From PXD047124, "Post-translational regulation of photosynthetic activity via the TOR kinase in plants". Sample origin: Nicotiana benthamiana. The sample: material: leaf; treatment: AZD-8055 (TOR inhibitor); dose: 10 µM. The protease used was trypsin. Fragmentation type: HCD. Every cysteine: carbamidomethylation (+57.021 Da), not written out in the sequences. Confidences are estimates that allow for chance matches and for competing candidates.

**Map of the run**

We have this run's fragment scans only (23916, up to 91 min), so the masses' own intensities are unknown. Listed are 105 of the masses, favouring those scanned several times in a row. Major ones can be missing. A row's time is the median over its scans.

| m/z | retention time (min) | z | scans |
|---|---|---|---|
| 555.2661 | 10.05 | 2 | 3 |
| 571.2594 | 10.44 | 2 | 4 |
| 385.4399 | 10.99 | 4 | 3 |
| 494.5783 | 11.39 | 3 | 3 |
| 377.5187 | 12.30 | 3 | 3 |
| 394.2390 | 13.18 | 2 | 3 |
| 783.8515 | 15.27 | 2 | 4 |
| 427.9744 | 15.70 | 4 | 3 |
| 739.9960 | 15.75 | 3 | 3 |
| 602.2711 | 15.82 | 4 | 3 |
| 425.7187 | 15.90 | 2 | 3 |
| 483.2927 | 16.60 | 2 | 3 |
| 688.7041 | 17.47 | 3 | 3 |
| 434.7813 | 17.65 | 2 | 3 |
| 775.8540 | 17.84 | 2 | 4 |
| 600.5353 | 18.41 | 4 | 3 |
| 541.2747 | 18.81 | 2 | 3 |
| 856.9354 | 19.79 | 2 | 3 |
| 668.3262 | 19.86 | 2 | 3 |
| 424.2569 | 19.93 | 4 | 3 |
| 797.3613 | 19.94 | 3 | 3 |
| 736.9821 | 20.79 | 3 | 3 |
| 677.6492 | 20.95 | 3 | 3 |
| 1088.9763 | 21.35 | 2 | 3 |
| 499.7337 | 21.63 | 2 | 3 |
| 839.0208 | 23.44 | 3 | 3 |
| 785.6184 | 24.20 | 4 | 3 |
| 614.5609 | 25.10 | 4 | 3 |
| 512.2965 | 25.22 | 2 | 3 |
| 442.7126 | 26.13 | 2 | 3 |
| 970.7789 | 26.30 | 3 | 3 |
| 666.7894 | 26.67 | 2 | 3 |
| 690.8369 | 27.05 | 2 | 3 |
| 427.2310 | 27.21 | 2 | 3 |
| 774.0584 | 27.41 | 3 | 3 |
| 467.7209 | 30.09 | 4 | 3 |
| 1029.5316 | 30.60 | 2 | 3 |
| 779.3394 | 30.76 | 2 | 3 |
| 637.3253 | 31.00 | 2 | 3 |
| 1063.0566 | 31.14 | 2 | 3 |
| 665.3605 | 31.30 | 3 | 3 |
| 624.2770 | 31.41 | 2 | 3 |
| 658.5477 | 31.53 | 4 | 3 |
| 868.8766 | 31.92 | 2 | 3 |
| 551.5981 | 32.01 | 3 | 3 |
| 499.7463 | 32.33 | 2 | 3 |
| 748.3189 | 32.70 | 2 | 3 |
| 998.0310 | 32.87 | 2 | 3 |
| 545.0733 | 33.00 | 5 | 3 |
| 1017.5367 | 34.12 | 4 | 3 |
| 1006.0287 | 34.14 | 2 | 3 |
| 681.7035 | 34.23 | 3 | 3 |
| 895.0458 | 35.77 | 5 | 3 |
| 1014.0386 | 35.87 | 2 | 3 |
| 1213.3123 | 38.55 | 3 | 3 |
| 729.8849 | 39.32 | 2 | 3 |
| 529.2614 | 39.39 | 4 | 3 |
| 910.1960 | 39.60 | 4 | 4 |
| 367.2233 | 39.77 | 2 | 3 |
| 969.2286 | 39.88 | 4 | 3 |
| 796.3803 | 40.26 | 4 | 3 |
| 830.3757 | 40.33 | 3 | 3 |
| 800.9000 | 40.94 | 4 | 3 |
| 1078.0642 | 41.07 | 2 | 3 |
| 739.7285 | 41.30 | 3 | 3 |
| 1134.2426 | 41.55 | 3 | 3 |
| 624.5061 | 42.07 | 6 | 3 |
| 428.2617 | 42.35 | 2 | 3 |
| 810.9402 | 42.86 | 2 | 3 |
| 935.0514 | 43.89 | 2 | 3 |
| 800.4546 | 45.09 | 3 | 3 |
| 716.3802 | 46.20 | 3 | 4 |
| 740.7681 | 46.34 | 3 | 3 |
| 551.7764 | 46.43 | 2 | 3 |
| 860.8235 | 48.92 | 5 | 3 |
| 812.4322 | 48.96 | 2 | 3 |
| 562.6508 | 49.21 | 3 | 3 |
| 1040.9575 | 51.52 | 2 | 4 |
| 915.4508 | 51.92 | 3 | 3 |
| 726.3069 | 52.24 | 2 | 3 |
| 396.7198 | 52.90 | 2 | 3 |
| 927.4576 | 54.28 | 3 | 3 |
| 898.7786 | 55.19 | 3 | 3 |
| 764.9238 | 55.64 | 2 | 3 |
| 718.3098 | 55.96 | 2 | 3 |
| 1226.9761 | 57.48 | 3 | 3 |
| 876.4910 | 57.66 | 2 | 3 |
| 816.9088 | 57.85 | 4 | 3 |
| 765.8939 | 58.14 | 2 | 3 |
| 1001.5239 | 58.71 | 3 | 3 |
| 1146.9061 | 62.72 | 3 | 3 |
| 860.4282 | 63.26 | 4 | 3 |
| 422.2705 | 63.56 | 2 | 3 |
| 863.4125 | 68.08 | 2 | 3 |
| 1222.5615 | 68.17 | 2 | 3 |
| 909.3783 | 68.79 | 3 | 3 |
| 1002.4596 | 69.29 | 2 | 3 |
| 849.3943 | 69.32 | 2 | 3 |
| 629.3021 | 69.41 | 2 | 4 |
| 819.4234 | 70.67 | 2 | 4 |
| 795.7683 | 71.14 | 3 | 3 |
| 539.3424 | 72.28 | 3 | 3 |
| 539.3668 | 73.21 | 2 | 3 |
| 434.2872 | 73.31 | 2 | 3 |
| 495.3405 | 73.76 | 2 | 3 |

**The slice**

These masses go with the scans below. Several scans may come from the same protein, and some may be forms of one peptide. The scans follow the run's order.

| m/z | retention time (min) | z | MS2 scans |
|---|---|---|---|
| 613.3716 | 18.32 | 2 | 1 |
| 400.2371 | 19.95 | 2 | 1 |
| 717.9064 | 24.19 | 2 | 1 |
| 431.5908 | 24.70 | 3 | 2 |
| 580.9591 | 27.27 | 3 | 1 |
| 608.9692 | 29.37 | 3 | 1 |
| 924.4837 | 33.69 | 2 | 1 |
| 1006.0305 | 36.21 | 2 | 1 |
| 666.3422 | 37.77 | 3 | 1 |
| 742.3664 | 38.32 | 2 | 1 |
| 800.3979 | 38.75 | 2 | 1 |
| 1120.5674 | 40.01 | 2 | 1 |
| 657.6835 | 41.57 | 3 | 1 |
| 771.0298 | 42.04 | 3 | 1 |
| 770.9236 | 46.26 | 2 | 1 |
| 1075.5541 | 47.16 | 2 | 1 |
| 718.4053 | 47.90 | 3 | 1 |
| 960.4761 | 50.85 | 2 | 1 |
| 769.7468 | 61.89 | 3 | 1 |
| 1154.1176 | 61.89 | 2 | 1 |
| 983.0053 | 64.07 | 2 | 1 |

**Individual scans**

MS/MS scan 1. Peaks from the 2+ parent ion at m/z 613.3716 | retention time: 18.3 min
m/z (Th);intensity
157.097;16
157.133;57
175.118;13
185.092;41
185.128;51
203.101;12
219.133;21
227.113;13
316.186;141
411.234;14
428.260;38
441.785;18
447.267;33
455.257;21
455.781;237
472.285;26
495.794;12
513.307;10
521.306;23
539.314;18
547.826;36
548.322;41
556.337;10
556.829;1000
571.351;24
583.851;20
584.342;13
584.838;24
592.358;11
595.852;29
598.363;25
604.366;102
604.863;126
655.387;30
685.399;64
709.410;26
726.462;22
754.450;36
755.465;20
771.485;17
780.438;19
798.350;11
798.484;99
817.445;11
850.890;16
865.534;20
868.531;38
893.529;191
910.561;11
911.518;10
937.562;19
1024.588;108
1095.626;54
Peptide: LASRLNVRPSI (confidence 0.99)
What each peak is:
* 556.829 = y10++
* 455.781 = b8++
* 893.529 = b8-NH3
* 316.186 = y3
* 604.863 = precursor-NH3++
* 1024.588 = y9-NH3
* 604.366 = precursor-H2O++
* 798.484 = y7
* 685.399 = y6
* 157.133 = a2
* 1095.626 = y10-NH3
* 185.128 = b2
* 548.322 = y10-NH3++
* 185.092 = internal PS
* 428.260 = b4
* 547.826 = b10++
* 754.450 = b7
* 447.267 = b8-NH3++
* 655.387 = b6
* 472.285 = y4
* 571.351 = y5
* 521.306 = y9++
* 726.462 = a7
* 455.257 = y4-NH3
* 219.133 = y2
* 937.562 = y8-NH3
* 539.314 = b10-NH3++
* 157.097 = internal PS-CO
* 411.234 = b4-NH3
* 495.794 = b9-NH3++
* 910.561 = b8

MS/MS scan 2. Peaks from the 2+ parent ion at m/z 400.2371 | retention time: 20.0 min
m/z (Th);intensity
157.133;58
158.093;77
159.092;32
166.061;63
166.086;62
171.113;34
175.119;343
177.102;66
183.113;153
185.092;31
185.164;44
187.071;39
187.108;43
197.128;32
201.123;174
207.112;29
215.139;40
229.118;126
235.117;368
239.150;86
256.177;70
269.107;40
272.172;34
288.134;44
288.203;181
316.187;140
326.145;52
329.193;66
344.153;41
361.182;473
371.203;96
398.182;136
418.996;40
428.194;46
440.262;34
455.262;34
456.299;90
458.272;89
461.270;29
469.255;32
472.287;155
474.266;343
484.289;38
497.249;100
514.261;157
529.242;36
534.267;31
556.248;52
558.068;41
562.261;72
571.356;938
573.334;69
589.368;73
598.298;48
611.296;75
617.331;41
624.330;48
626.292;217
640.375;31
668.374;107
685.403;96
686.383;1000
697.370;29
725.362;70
Against scan 1, the neutral mass is about 426.27 Da lighter. Recurring here: scan 1's y3, y4 and y5. Moved by the same mass: scan 1's b6 to 229.118 (b2 here), b8 to 484.289 (b4 here).
Peptide: LN[Deamidated]VRPSI (confidence 0.99)
What each peak is:
* 686.383 = y6
* 571.356 = y5
* 201.123 = a2
* 472.287 = y4
* 316.187 = y3
* 229.118 = b2
* 668.374 = b6
* 371.203 = internal N[Deamidated]VR
* 484.289 = b4
* 440.262 = internal VRPS
* 455.262 = y4-NH3
* 640.375 = a6

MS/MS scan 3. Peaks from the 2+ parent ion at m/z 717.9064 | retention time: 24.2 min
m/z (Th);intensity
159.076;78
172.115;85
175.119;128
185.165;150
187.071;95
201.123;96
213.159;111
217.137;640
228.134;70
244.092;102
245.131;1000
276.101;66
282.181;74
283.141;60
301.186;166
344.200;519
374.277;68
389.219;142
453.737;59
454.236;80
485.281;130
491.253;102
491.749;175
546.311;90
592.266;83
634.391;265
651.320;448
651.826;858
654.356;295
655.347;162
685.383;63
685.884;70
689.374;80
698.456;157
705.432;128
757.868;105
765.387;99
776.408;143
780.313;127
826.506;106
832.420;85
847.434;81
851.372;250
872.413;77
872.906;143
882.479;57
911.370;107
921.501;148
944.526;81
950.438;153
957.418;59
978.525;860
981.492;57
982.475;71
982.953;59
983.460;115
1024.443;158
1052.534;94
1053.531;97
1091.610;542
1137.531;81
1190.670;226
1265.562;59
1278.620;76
Peptide: MLVIGSEAPYKVK (confidence 0.99)
What each peak is:
* 245.131 = b2
* 978.525 = y9
* 217.137 = a2
* 1091.610 = y10
* 344.200 = b3
* 634.391 = y5
* 1190.670 = y11
* 185.165 = internal LV-CO
* 921.501 = y8
* 389.219 = internal PYK
* 705.432 = y6
* 213.159 = internal LV
* 546.311 = y10++
* 374.277 = y3

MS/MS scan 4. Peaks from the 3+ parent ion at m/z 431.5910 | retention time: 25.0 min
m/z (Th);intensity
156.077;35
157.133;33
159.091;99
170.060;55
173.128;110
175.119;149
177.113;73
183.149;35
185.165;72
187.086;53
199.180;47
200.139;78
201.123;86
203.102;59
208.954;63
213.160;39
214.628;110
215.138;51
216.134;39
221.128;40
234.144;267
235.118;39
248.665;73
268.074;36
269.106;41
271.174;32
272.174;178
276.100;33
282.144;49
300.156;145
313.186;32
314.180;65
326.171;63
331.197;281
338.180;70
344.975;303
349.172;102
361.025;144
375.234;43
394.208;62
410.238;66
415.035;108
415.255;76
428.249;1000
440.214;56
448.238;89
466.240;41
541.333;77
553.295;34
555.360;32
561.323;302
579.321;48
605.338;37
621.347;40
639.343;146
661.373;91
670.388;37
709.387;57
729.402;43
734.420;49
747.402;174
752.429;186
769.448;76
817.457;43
Peptide: AKNPLDLLPPSK (confidence 0.99)
What each peak is:
* 428.249 = y4
* 331.197 = y3
* 234.144 = y2
* 752.429 = b7
* 639.343 = b6
* 214.628 = y4++
* 200.139 = b2
* 541.333 = y5
* 769.448 = y7
* 410.238 = y4-H2O
* 314.180 = b3
* 326.171 = internal PLD
* 394.208 = b4-NH3
* 440.214 = internal NPLD
* 734.420 = b7-H2O
* 282.144 = internal PPS
* 216.134 = y2-H2O
* 313.186 = y3-H2O
* 271.174 = y5++

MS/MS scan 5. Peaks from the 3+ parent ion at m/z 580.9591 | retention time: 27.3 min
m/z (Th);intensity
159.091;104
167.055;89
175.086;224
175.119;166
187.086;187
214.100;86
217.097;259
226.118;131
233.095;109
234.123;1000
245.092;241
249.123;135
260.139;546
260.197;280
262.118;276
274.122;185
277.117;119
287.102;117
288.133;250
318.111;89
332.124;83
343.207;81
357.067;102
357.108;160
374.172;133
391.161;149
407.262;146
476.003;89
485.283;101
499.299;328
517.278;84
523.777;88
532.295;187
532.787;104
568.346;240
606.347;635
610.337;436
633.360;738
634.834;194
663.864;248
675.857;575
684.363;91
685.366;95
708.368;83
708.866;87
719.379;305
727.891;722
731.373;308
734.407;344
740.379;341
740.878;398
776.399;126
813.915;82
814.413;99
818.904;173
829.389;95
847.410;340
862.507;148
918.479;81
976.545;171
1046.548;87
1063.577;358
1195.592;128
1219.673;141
Peptide: NFEMGVSNKTPEFIK (confidence 0.99)
What each peak is:
* 234.123 = a2
* 633.360 = y5
* 675.857 = y12++
* 610.337 = y11++
* 740.878 = y13++ M+1
* 1063.577 = y9
* 734.407 = y6
* 740.379 = y13++
* 731.373 = y13-H2O++
* 260.197 = y2
* 262.118 = b2
* 245.092 = b2-NH3
* 532.295 = y9++
* 976.545 = y8
* 391.161 = b3
* 862.507 = y7
* 407.262 = y3
* 1219.673 = y11
* 249.123 = internal FE-CO
* 374.172 = internal PEF
* 277.117 = internal FE
* 814.413 = y14++ M+1
* 318.111 = internal EMG
* 523.777 = y9-NH3++
* 1046.548 = y9-NH3
* 813.915 = y14++

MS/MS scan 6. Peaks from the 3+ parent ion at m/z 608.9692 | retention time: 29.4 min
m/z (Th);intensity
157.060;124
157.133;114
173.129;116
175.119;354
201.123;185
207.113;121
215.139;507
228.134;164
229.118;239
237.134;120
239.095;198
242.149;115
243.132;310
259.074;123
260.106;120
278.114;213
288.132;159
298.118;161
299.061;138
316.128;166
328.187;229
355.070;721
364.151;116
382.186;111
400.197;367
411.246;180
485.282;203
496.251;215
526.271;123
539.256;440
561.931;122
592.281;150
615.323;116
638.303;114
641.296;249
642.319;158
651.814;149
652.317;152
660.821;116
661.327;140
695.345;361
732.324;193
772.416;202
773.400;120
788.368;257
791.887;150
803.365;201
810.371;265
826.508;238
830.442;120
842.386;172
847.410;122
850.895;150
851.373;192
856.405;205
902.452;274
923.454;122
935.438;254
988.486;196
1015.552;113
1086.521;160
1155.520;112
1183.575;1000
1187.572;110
Peptide: LEYVHPYLDGVYNSR (confidence 0.99)
What each peak is:
* 1183.575 = y10
* 215.139 = a2
* 539.256 = y4
* 400.197 = internal YVH
* 695.345 = y6
* 175.119 = y1
* 243.132 = b2
* 902.452 = b7
* 810.371 = y7
* 856.405 = y14++
* 1086.521 = y9
* 642.319 = b5
* 652.317 = y11-H2O++ M+1
* 592.281 = y10++
* 791.887 = y13++
* 651.814 = y11-H2O++
* 661.327 = y11++ M+1
* 923.454 = y8
* 847.410 = y14-H2O++
* 660.821 = y11++
* 1187.572 = b10

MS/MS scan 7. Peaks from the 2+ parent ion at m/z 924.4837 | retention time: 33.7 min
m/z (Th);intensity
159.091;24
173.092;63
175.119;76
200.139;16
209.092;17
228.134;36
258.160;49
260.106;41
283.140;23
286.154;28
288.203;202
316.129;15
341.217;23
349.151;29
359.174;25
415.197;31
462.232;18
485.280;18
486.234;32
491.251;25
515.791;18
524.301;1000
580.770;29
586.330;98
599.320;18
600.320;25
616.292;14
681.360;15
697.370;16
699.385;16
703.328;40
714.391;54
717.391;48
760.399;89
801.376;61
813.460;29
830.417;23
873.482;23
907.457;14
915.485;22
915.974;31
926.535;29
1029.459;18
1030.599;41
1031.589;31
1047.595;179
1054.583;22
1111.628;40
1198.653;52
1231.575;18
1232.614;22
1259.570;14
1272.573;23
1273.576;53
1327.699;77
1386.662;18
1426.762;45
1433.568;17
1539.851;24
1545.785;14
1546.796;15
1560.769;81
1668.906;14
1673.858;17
Peptide: WVEALSDPRITYEIR (confidence 0.99)
What each peak is:
* 524.301 = y8++
* 288.203 = y2
* 1047.595 = y8
* 760.399 = internal PRITYE
* 1560.769 = b13
* 175.119 = y1
* 801.376 = b7
* 258.160 = a2
* 717.391 = y12++
* 486.234 = b4
* 415.197 = b3
* 915.974 = precursor-NH3++
* 286.154 = b2
* 159.091 = W immonium
* 915.485 = precursor-H2O++
* 515.791 = y8-NH3++
* 599.320 = b5
* 1673.858 = b14
* 681.360 = y5
* 1546.796 = y13-NH3 M+1
* 1545.785 = y13-NH3

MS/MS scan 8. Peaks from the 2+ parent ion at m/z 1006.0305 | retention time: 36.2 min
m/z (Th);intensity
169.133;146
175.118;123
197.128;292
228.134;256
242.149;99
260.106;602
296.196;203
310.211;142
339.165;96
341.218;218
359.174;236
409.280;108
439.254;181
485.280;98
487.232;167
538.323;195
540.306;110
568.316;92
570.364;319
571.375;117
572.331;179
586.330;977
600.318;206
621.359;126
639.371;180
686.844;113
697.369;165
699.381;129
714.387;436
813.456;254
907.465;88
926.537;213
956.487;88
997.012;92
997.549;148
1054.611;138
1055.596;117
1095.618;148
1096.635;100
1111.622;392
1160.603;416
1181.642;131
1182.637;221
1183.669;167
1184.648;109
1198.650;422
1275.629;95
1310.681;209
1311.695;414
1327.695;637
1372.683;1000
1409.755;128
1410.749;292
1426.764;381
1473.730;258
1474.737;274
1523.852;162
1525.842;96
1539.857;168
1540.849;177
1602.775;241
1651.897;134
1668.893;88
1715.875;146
Peptide: VPVLETPDGPVFESNAIAR (confidence 0.99)
What each peak is:
* 1372.683 = y13
* 1160.603 = y11
* 197.128 = b2
* 1474.737 = y14 M+1
* 1473.730 = y14
* 1602.775 = y15
* 296.196 = b3
* 538.323 = b5
* 439.254 = internal PVLE
* 639.371 = b6
* 169.133 = a2
* 310.211 = internal PVL
* 621.359 = b6-H2O
* 175.118 = y1
* 686.844 = y13++
* 409.280 = b4
* 1275.629 = y12
* 997.012 = precursor-H2O++
* 907.465 = y8
* 956.487 = y18++

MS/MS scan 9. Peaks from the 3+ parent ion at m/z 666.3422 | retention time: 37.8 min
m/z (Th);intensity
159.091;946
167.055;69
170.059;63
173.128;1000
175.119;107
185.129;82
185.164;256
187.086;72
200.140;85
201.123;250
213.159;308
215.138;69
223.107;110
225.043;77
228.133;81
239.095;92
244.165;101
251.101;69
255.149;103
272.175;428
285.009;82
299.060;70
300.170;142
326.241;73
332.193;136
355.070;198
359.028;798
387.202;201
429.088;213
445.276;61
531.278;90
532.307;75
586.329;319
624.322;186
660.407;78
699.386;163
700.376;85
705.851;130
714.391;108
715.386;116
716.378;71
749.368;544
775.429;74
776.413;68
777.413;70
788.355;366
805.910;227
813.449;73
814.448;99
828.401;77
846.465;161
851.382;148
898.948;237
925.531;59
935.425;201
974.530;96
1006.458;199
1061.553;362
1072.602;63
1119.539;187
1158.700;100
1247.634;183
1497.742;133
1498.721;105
Peptide: SIWISYWSQADKSLGQK (confidence 0.99)
What each peak is:
* 173.128 = a2
* 159.091 = W immonium
* 749.368 = y13++
* 272.175 = internal IW-CO
* 1061.553 = y10
* 201.123 = b2
* 898.948 = y15++
* 805.910 = y14++
* 387.202 = b3
* 624.322 = y11++
* 1247.634 = y11
* 846.465 = y8
* 300.170 = internal IW
* 332.193 = y3
* 1497.742 = y13
* 705.851 = y12++
* 223.107 = internal SY-CO
* 974.530 = y9
* 531.278 = y10++
* 660.407 = y6
* 532.307 = y5
* 775.429 = y7
* 251.101 = internal SY
* 445.276 = y4

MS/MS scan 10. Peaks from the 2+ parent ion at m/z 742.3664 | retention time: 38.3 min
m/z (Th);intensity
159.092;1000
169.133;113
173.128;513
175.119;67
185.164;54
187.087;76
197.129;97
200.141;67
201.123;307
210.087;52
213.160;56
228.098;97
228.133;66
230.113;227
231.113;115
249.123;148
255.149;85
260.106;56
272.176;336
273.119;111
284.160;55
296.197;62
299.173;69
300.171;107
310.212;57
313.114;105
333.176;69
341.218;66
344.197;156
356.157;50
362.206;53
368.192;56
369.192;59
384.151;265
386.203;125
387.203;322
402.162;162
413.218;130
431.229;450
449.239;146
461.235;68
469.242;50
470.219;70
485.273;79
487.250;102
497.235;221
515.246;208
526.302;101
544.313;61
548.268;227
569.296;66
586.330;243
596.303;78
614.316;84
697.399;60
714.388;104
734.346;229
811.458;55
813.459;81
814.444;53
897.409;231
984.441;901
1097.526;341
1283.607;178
Against scan 9, the neutral mass is about 513.29 Da lighter. Shared peaks include that scan's b2 and b3. Moved by the same mass: scan 9's y8 to 333.176 (y3 here), y9 to 461.235 (y4 here), y10 to 548.268 (y5 here), y11 to 734.346 (y6 here), y13 to 984.441 (y8 here).
Peptide: SIWISYWSQADK (confidence 0.99)
What each peak is:
* 159.092 = W immonium
* 984.441 = y8
* 173.128 = a2
* 1097.526 = y9
* 272.176 = internal IW-CO
* 387.203 = b3
* 201.123 = b2
* 897.409 = y7
* 734.346 = y6
* 548.268 = y5
* 1283.607 = y10
* 402.162 = internal SQAD
* 300.171 = internal IW
* 333.176 = y3
* 461.235 = y4
* 369.192 = b3-H2O

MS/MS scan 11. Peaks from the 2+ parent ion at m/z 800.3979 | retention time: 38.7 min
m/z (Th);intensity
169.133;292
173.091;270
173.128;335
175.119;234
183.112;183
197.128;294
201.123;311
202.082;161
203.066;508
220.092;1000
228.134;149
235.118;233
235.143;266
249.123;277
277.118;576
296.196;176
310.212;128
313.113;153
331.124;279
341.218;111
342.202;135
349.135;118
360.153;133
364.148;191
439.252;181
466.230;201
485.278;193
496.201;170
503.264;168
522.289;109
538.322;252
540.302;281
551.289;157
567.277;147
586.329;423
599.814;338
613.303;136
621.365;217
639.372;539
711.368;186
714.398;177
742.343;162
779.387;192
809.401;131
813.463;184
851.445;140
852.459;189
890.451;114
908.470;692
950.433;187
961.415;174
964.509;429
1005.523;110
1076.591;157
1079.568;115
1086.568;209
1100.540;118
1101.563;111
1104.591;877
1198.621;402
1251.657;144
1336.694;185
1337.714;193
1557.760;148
Compared with scan 8, the neutral mass is about 411.27 Da lighter. The peaks in common include scan 8's b2, b3, b5 and b6. Shifted by that mass: that scan's y8 to 496.201 (y4 here), y13 to 961.415 (y9 here).
Peptide: VPVLETPDGPVFESN (confidence 0.98)
What each peak is:
* 220.092 = y2
* 1104.591 = b11
* 908.470 = b9
* 277.118 = internal FE
* 639.372 = b6
* 203.066 = y2-NH3
* 197.128 = b2
* 169.133 = a2
* 540.302 = internal PVLET
* 331.124 = y3-H2O
* 249.123 = internal FE-CO
* 538.322 = b5
* 621.365 = b6-H2O
* 466.230 = internal PDGPV
* 364.148 = internal FES
* 439.252 = internal PVLE
* 296.196 = b3
* 961.415 = y9
* 496.201 = y4
* 202.082 = y2-H2O
* 1076.591 = a11
* 1251.657 = b12
* 851.445 = b8
* 342.202 = internal VLE
* 310.212 = internal PVL
* 349.135 = y3
* 890.451 = b9-H2O
* 1005.523 = b10

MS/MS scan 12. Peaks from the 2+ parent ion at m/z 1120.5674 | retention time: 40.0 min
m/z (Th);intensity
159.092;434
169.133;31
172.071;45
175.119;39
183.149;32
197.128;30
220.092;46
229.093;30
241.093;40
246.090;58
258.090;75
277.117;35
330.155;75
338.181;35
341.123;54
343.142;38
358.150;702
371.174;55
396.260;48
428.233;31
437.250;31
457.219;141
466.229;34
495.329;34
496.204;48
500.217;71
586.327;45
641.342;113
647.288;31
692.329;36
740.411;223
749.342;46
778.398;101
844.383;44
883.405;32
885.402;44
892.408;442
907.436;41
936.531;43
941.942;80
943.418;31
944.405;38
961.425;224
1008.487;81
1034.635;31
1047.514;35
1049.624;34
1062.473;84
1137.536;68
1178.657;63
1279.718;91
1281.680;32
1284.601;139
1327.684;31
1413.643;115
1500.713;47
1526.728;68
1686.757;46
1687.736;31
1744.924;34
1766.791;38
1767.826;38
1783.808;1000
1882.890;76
Against scan 11, the neutral mass is about 640.34 Da heavier. Shared peaks include scan 11's y2, y4 and y9. Shifted by that mass: that scan's b3 to 936.531 (b9 here), b5 to 1178.657 (b11 here), b11 to 1744.924 (b17 here).
Peptide: MNPIGKVPVLETPDGPVFESN (confidence 0.99)
What each peak is:
* 961.425 = y9
* 740.411 = b7
* 641.342 = b6
* 1062.473 = y10
* 1178.657 = b11
* 246.090 = b2
* 496.204 = y4
* 396.260 = internal PIGK
* 1500.713 = y14
* 220.092 = y2
* 749.342 = y7
* 936.531 = b9
* 343.142 = b3
* 944.405 = y9-NH3
* 692.329 = y6
* 466.229 = internal PDGPV
* 1049.624 = b10
* 495.329 = internal PIGKV
* 1744.924 = b17
* 943.418 = y9-H2O

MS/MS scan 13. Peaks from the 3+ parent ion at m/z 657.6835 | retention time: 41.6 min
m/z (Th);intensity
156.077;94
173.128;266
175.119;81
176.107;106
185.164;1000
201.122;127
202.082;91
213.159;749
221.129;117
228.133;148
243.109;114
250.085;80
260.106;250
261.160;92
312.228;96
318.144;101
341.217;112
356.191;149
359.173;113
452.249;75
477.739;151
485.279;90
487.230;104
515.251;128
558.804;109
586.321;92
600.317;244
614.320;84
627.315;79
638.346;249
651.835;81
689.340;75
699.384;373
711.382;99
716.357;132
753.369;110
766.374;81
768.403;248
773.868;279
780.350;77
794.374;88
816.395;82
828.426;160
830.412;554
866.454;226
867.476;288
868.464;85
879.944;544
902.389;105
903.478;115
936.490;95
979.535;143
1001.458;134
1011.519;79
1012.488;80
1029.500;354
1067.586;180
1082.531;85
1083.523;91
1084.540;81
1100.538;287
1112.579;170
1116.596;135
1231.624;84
Peptide: VLVLDEADHLLDMGFRK (confidence 0.99)
What each peak is:
* 185.164 = a2
* 213.159 = b2
* 830.412 = y14++
* 879.944 = y15++
* 773.868 = y13++
* 638.346 = y5
* 866.454 = y7
* 979.535 = y8
* 1116.596 = y9
* 716.357 = y12++
* 753.369 = y6
* 558.804 = y9++
* 312.228 = b3
* 936.490 = y16++
* 1231.624 = y10
* 651.835 = y11++

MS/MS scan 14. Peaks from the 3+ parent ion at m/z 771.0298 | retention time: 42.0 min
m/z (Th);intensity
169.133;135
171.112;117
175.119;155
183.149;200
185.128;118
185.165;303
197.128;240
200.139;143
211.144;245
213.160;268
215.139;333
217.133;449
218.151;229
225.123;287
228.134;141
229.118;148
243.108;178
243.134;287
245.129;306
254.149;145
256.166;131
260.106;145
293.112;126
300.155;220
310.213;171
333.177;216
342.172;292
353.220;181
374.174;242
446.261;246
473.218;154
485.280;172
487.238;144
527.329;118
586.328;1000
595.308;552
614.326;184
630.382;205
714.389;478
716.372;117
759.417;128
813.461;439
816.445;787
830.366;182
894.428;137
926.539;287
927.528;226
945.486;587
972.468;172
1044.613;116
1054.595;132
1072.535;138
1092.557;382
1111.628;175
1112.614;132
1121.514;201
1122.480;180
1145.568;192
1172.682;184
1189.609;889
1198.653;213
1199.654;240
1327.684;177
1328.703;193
Peptide: VNQMIEDYEPFEGEALLDAK (confidence 0.99)
What each peak is:
* 1189.609 = y11
* 816.445 = y8
* 945.486 = y9
* 595.308 = y11++
* 1092.557 = y10
* 446.261 = y4
* 374.174 = internal MIE
* 218.151 = y2
* 300.155 = internal LDA
* 333.177 = y3
* 630.382 = y6
* 830.366 = b7
* 1122.480 = b9
* 473.218 = b4
* 200.139 = y2-H2O
* 759.417 = y7

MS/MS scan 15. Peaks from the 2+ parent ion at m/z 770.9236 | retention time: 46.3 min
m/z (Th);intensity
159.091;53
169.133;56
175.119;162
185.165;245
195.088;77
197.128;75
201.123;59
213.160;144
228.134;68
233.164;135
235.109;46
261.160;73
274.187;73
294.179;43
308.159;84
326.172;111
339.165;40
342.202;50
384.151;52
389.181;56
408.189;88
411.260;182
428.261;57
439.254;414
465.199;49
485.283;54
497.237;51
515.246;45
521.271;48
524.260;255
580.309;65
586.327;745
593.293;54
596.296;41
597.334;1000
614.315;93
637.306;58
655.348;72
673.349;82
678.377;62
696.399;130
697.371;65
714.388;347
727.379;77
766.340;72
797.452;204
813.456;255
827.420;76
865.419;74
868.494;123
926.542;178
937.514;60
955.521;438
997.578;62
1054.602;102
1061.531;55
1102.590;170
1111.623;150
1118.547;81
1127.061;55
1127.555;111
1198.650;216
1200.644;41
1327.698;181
Peptide: [Gln->pyro-Glu]-QTLLFSATVPPEVR (confidence 0.99)
What each peak is:
* 597.334 = y5
* 586.327 = b5
* 955.521 = y9
* 439.254 = b4
* 1198.650 = y11-NH3
* 797.452 = y7
* 411.260 = a4
* 1102.590 = y10
* 175.119 = y1
* 233.164 = internal LF-CO
* 696.399 = y6
* 868.494 = y8
* 326.172 = b3
* 308.159 = b3-H2O
* 673.349 = b6
* 827.420 = b8-H2O
* 197.128 = internal VP
* 274.187 = y2
* 261.160 = internal LF
* 655.348 = b6-H2O
* 580.309 = y5-NH3
* 937.514 = y9-H2O
* 201.123 = internal TV
* 169.133 = internal VP-CO
* 235.109 = internal FS
* 294.179 = internal VPP

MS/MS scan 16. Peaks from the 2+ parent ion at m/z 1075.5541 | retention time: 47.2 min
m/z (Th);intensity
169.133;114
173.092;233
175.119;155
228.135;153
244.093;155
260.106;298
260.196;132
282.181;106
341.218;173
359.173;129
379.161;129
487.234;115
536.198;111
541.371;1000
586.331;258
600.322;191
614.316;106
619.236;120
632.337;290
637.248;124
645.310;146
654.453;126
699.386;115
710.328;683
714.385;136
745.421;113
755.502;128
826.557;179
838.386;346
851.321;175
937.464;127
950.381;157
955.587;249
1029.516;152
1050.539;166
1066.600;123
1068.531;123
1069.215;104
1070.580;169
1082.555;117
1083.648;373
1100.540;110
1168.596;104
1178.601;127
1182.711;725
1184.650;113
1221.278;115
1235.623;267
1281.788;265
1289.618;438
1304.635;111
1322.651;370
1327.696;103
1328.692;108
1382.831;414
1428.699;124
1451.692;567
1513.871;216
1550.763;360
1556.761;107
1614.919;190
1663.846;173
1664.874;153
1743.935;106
Peptide: DAGYETMTVVQEATLPAILK (confidence 0.99)
What each peak is:
* 541.371 = y5
* 1182.711 = y11
* 1382.831 = y13
* 1083.648 = y10
* 1281.788 = y12
* 955.587 = y9
* 1513.871 = y14
* 1614.919 = y15
* 851.321 = b8-H2O
* 950.381 = b9-H2O
* 244.093 = b3
* 260.196 = y2
* 755.502 = y7
* 654.453 = y6
* 637.248 = b6
* 1066.600 = y10-NH3
* 619.236 = b6-H2O
* 536.198 = b5
* 1743.935 = y16
* 282.181 = internal LPA

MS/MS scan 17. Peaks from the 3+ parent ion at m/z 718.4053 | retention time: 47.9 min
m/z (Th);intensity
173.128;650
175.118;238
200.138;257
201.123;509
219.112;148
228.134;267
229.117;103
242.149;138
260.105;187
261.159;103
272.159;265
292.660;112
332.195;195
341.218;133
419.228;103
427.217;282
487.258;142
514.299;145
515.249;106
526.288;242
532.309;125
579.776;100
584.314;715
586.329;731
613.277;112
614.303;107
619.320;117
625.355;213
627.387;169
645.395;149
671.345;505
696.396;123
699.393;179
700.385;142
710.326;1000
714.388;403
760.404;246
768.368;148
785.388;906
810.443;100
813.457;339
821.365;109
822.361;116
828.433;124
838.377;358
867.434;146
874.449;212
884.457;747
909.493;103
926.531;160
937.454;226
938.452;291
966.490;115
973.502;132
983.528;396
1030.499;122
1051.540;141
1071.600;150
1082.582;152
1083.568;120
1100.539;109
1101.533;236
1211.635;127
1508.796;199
Peptide: TVAFLLPSIEVVVNSPPNTR (confidence 0.99)
What each peak is:
* 785.388 = y7
* 884.457 = y8
* 584.314 = y5
* 173.128 = a2
* 201.123 = b2
* 671.345 = y6
* 983.528 = y9
* 427.217 = internal PSIE
* 272.159 = b3
* 526.288 = internal PSIEV
* 175.118 = y1
* 625.355 = internal PSIEVV
* 1508.796 = y14
* 332.195 = internal AFL
* 627.387 = b6-H2O
* 1082.582 = y10
* 1071.600 = b10
* 645.395 = b6
* 219.112 = internal AF
* 768.368 = y7-NH3
* 867.434 = y8-NH3
* 514.299 = b5-H2O
* 487.258 = y4
* 1211.635 = y11
* 532.309 = b5
* 966.490 = y9-NH3
* 292.660 = y5++
* 419.228 = b4
* 229.117 = internal EV
* 261.159 = internal FL

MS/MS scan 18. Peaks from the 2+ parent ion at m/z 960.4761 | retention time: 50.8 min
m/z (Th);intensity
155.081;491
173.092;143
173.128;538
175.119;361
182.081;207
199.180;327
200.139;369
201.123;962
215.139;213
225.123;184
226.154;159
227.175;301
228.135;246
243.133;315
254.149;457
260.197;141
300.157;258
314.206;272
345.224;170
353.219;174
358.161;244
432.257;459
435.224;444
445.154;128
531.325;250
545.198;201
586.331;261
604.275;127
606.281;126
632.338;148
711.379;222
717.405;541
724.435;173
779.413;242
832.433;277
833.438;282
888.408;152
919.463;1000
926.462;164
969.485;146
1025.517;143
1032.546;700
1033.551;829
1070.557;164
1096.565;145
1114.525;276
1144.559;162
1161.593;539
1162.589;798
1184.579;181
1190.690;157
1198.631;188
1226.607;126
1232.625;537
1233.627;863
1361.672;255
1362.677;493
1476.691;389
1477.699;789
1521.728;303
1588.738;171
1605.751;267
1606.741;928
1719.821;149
Peptide: SLIEDEAELSDWVSGLR via the M+1 peak (confidence 0.99)
What each peak is:
* 919.463 = y8
* 201.123 = b2
* 1606.741 = y14 M+1
* 1233.627 = y11 M+1
* 1033.551 = y9 M+1
* 1162.589 = y10 M+1
* 1477.699 = y13 M+1
* 1032.546 = y9
* 717.405 = y6
* 1161.593 = y10
* 173.128 = a2
* 1232.625 = y11
* 1362.677 = y12 M+1
* 432.257 = y4
* 1476.691 = y13
* 175.119 = y1
* 833.438 = y7 M+1
* 832.433 = y7
* 314.206 = b3
* 1605.751 = y14
* 1361.672 = y12
* 531.325 = y5
* 358.161 = internal IED
* 345.224 = y3
* 1144.559 = y10-NH3
* 445.154 = internal EDEA

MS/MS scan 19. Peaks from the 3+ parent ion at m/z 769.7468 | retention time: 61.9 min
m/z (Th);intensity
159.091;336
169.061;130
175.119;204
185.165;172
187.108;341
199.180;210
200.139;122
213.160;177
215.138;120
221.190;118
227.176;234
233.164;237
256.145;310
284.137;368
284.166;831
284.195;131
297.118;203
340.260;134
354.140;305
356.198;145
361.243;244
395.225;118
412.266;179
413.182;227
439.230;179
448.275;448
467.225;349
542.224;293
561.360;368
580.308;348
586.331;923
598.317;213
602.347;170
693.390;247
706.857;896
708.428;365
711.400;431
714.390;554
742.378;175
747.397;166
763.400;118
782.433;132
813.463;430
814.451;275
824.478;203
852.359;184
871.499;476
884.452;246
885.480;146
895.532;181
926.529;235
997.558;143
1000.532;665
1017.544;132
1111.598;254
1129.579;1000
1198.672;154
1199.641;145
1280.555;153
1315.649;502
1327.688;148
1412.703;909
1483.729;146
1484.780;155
Peptide: EGQGILLLAPWEEYFLSTIK (confidence 0.99)
What each peak is:
* 1129.579 = y9
* 1412.703 = y11
* 706.857 = y11++
* 1000.532 = y8
* 1315.649 = y10
* 871.499 = y7
* 448.275 = y4
* 711.400 = b7
* 284.137 = internal PW
* 561.360 = y5
* 708.428 = y6
* 467.225 = b5-H2O
* 580.308 = b6-H2O
* 159.091 = W immonium
* 256.145 = internal PW-CO
* 354.140 = b4-H2O
* 542.224 = internal PWEE
* 693.390 = b7-H2O
* 361.243 = y3
* 227.176 = internal IL
* 413.182 = internal PWE
* 598.317 = b6
* 199.180 = internal IL-CO
* 297.118 = b3-H2O
* 824.478 = b8
* 852.359 = internal PWEEYF
* 895.532 = b9
* 742.378 = y12++
* 1483.729 = y12
* 340.260 = internal ILL
* 284.195 = internal GIL
* 169.061 = b2-H2O
* 215.138 = internal TI

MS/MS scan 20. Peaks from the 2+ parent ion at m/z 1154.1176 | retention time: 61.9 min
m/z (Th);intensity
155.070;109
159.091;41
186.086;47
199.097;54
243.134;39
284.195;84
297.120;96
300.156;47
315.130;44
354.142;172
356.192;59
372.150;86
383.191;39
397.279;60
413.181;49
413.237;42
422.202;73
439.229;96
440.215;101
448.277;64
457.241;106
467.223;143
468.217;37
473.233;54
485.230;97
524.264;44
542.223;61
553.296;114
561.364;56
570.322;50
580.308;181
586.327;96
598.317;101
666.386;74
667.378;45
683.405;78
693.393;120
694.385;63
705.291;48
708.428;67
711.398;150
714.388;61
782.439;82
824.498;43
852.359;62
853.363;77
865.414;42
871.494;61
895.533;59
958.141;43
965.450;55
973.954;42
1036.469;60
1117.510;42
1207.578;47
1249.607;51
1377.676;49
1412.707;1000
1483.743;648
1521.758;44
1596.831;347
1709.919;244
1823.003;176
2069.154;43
The same neutral mass as scan 19, in a different charge state and at about the same time. The peaks in common include that scan's b7, b9, y4, y5, y6, y7, y11 and y12.
Peptide: EGQGILLLAPWEEYFLSTIK (confidence 0.99)
What each peak is:
* 1412.707 = y11
* 1483.743 = y12
* 1596.831 = y13
* 1709.919 = y14
* 580.308 = b6-H2O
* 1823.003 = y15
* 354.142 = b4-H2O
* 711.398 = b7
* 467.223 = b5-H2O
* 693.393 = b7-H2O
* 457.241 = a5
* 598.317 = b6
* 485.230 = b5
* 297.120 = b3-H2O
* 372.150 = b4
* 284.195 = internal GIL
* 683.405 = a7
* 708.428 = y6
* 448.277 = y4
* 694.385 = b7-NH3
* 852.359 = internal PWEEYF
* 542.223 = internal PWEE
* 871.494 = y7
* 397.279 = internal GILL
* 356.192 = internal GQGI
* 895.533 = b9
* 561.364 = y5
* 570.322 = a6
* 413.181 = internal PWE
* 705.291 = internal PWEEY
* 186.086 = internal GQ
* 315.130 = b3
* 824.498 = b8
* 159.091 = W immonium

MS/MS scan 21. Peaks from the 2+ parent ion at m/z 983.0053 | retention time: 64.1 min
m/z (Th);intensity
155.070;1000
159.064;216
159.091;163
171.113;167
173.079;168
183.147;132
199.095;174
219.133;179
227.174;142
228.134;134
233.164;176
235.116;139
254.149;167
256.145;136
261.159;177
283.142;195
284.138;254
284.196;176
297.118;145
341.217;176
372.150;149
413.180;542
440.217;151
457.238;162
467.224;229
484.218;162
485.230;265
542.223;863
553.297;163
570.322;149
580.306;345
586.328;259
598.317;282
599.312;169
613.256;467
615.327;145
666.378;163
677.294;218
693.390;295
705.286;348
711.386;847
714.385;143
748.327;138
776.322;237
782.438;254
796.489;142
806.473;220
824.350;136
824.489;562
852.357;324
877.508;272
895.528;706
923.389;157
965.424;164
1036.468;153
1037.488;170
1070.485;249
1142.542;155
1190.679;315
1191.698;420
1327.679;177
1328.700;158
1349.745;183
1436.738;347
Compared with scan 19, this peptide measures about 342.22 Da lighter. Recurring here: that scan's b6, b8 and b9. Moved by the same mass: scan 19's y5 to 219.133 (y2 here), y11 to 1070.485 (y8 here).
Peptide: EGQGILLLAPWEEYFLS (confidence 0.90)
What each peak is:
* 542.223 = internal PWEE
* 895.528 = b9
* 824.489 = b8
* 413.180 = internal PWE
* 705.286 = internal PWEEY
* 1436.738 = b13
* 580.306 = b6-H2O
* 852.357 = internal PWEEYF
* 693.390 = b7-H2O
* 598.317 = b6
* 877.508 = b9-H2O
* 485.230 = b5
* 1070.485 = y8
* 467.224 = b5-H2O
* 806.473 = b8-H2O
* 219.133 = y2
* 284.196 = internal GIL
* 159.091 = W immonium
* 457.238 = a5
* 484.218 = internal APWE
* 372.150 = b4
* 570.322 = a6
* 297.118 = b3-H2O
* 796.489 = a8

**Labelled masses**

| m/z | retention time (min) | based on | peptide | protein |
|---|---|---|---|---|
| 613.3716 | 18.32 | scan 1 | LASRLNVRPSI | CAT1 |
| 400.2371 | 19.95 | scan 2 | LN[Deamidated]VRPSI | CAT1 |
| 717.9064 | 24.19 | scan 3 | MLVIGSEAPYKVK | Elongation factor 1-gamma 2-like isoform X1 (A0A1S3XN07) |
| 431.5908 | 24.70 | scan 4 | AKNPLDLLPPSK | Elongation factor 1-gamma 2-like isoform X1 (A0A1S3XN07) |
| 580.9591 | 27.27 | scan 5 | NFEMGVSNKTPEFIK | Elongation factor 1-gamma 2-like isoform X1 (A0A1S3XN07) |
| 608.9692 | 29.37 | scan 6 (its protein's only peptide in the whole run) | LEYVHPYLDGVYNSR | Protein TOC75-3, chloroplastic (A0A1U7WM21) (rests on one peptide) |
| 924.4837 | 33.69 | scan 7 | WVEALSDPRITYEIR | CAT1 |
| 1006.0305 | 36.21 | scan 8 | VPVLETPDGPVFESNAIAR | Elongation factor 1-gamma 2-like isoform X1 (A0A1S3XN07) |
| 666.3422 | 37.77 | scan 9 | SIWISYWSQADKSLGQK | CAT1 |
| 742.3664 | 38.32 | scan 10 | SIWISYWSQADK | CAT1 |
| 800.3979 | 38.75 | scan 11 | VPVLETPDGPVFESN | Elongation factor 1-gamma 2-like isoform X1 (A0A1S3XN07) |
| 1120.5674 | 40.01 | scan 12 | MNPIGKVPVLETPDGPVFESN | Elongation factor 1-gamma 2-like isoform X1 (A0A1S3XN07) |
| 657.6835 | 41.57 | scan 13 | VLVLDEADHLLDMGFRK | ATP-dependent RNA helicase (A0A1U7V4C9) |
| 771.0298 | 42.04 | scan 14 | VNQMIEDYEPFEGEALLDAK | Elongation factor 1-gamma 2-like isoform X1 (A0A1S3XN07) |
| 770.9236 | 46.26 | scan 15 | [Gln->pyro-Glu]-QTLLFSATVPPEVR | ATP-dependent RNA helicase (A0A1U7V4C9) |
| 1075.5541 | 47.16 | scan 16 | DAGYETMTVVQEATLPAILK | ATP-dependent RNA helicase (A0A1U7V4C9) |
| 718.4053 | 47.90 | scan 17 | TVAFLLPSIEVVVNSPPNTR | ATP-dependent RNA helicase (A0A1U7V4C9) |
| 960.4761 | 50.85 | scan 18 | SLIEDEAELSDWVSGLR via the M+1 peak | ATP-dependent RNA helicase (A0A1U7V4C9) |
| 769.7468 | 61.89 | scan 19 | EGQGILLLAPWEEYFLSTIK | ATP-dependent RNA helicase (A0A1U7V4C9) |
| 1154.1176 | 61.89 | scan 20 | EGQGILLLAPWEEYFLSTIK | ATP-dependent RNA helicase (A0A1U7V4C9) |
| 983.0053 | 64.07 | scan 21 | EGQGILLLAPWEEYFLS | ATP-dependent RNA helicase (A0A1U7V4C9) |

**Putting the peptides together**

- Scans 1, 2, 7, 9 and 10: 5 peptides of Catalase (CAT1, C6FFS2, Nicotiana benthamiana). These scans cover residues 450-492 of its 492 residues.
- Scans 3, 4, 5, 8, 11, 12 and 14: 7 peptides of Elongation factor 1-gamma 2-like isoform X1 (LOC107766924, A0A1S3XN07, Nicotiana tabacum). These scans cover residues 33-72, 257-268, 343-355 and 395-414 of its 417 residues.
- Scans 13, 15, 16, 17, 18, 19, 20 and 21: 7 peptides of ATP-dependent RNA helicase (LOC104209998, A0A1U7V4C9, Nicotiana sylvestris). These scans cover residues 88-104, 422-441, 456-475, 563-579, 593-606 and 760-779 of its 873 residues.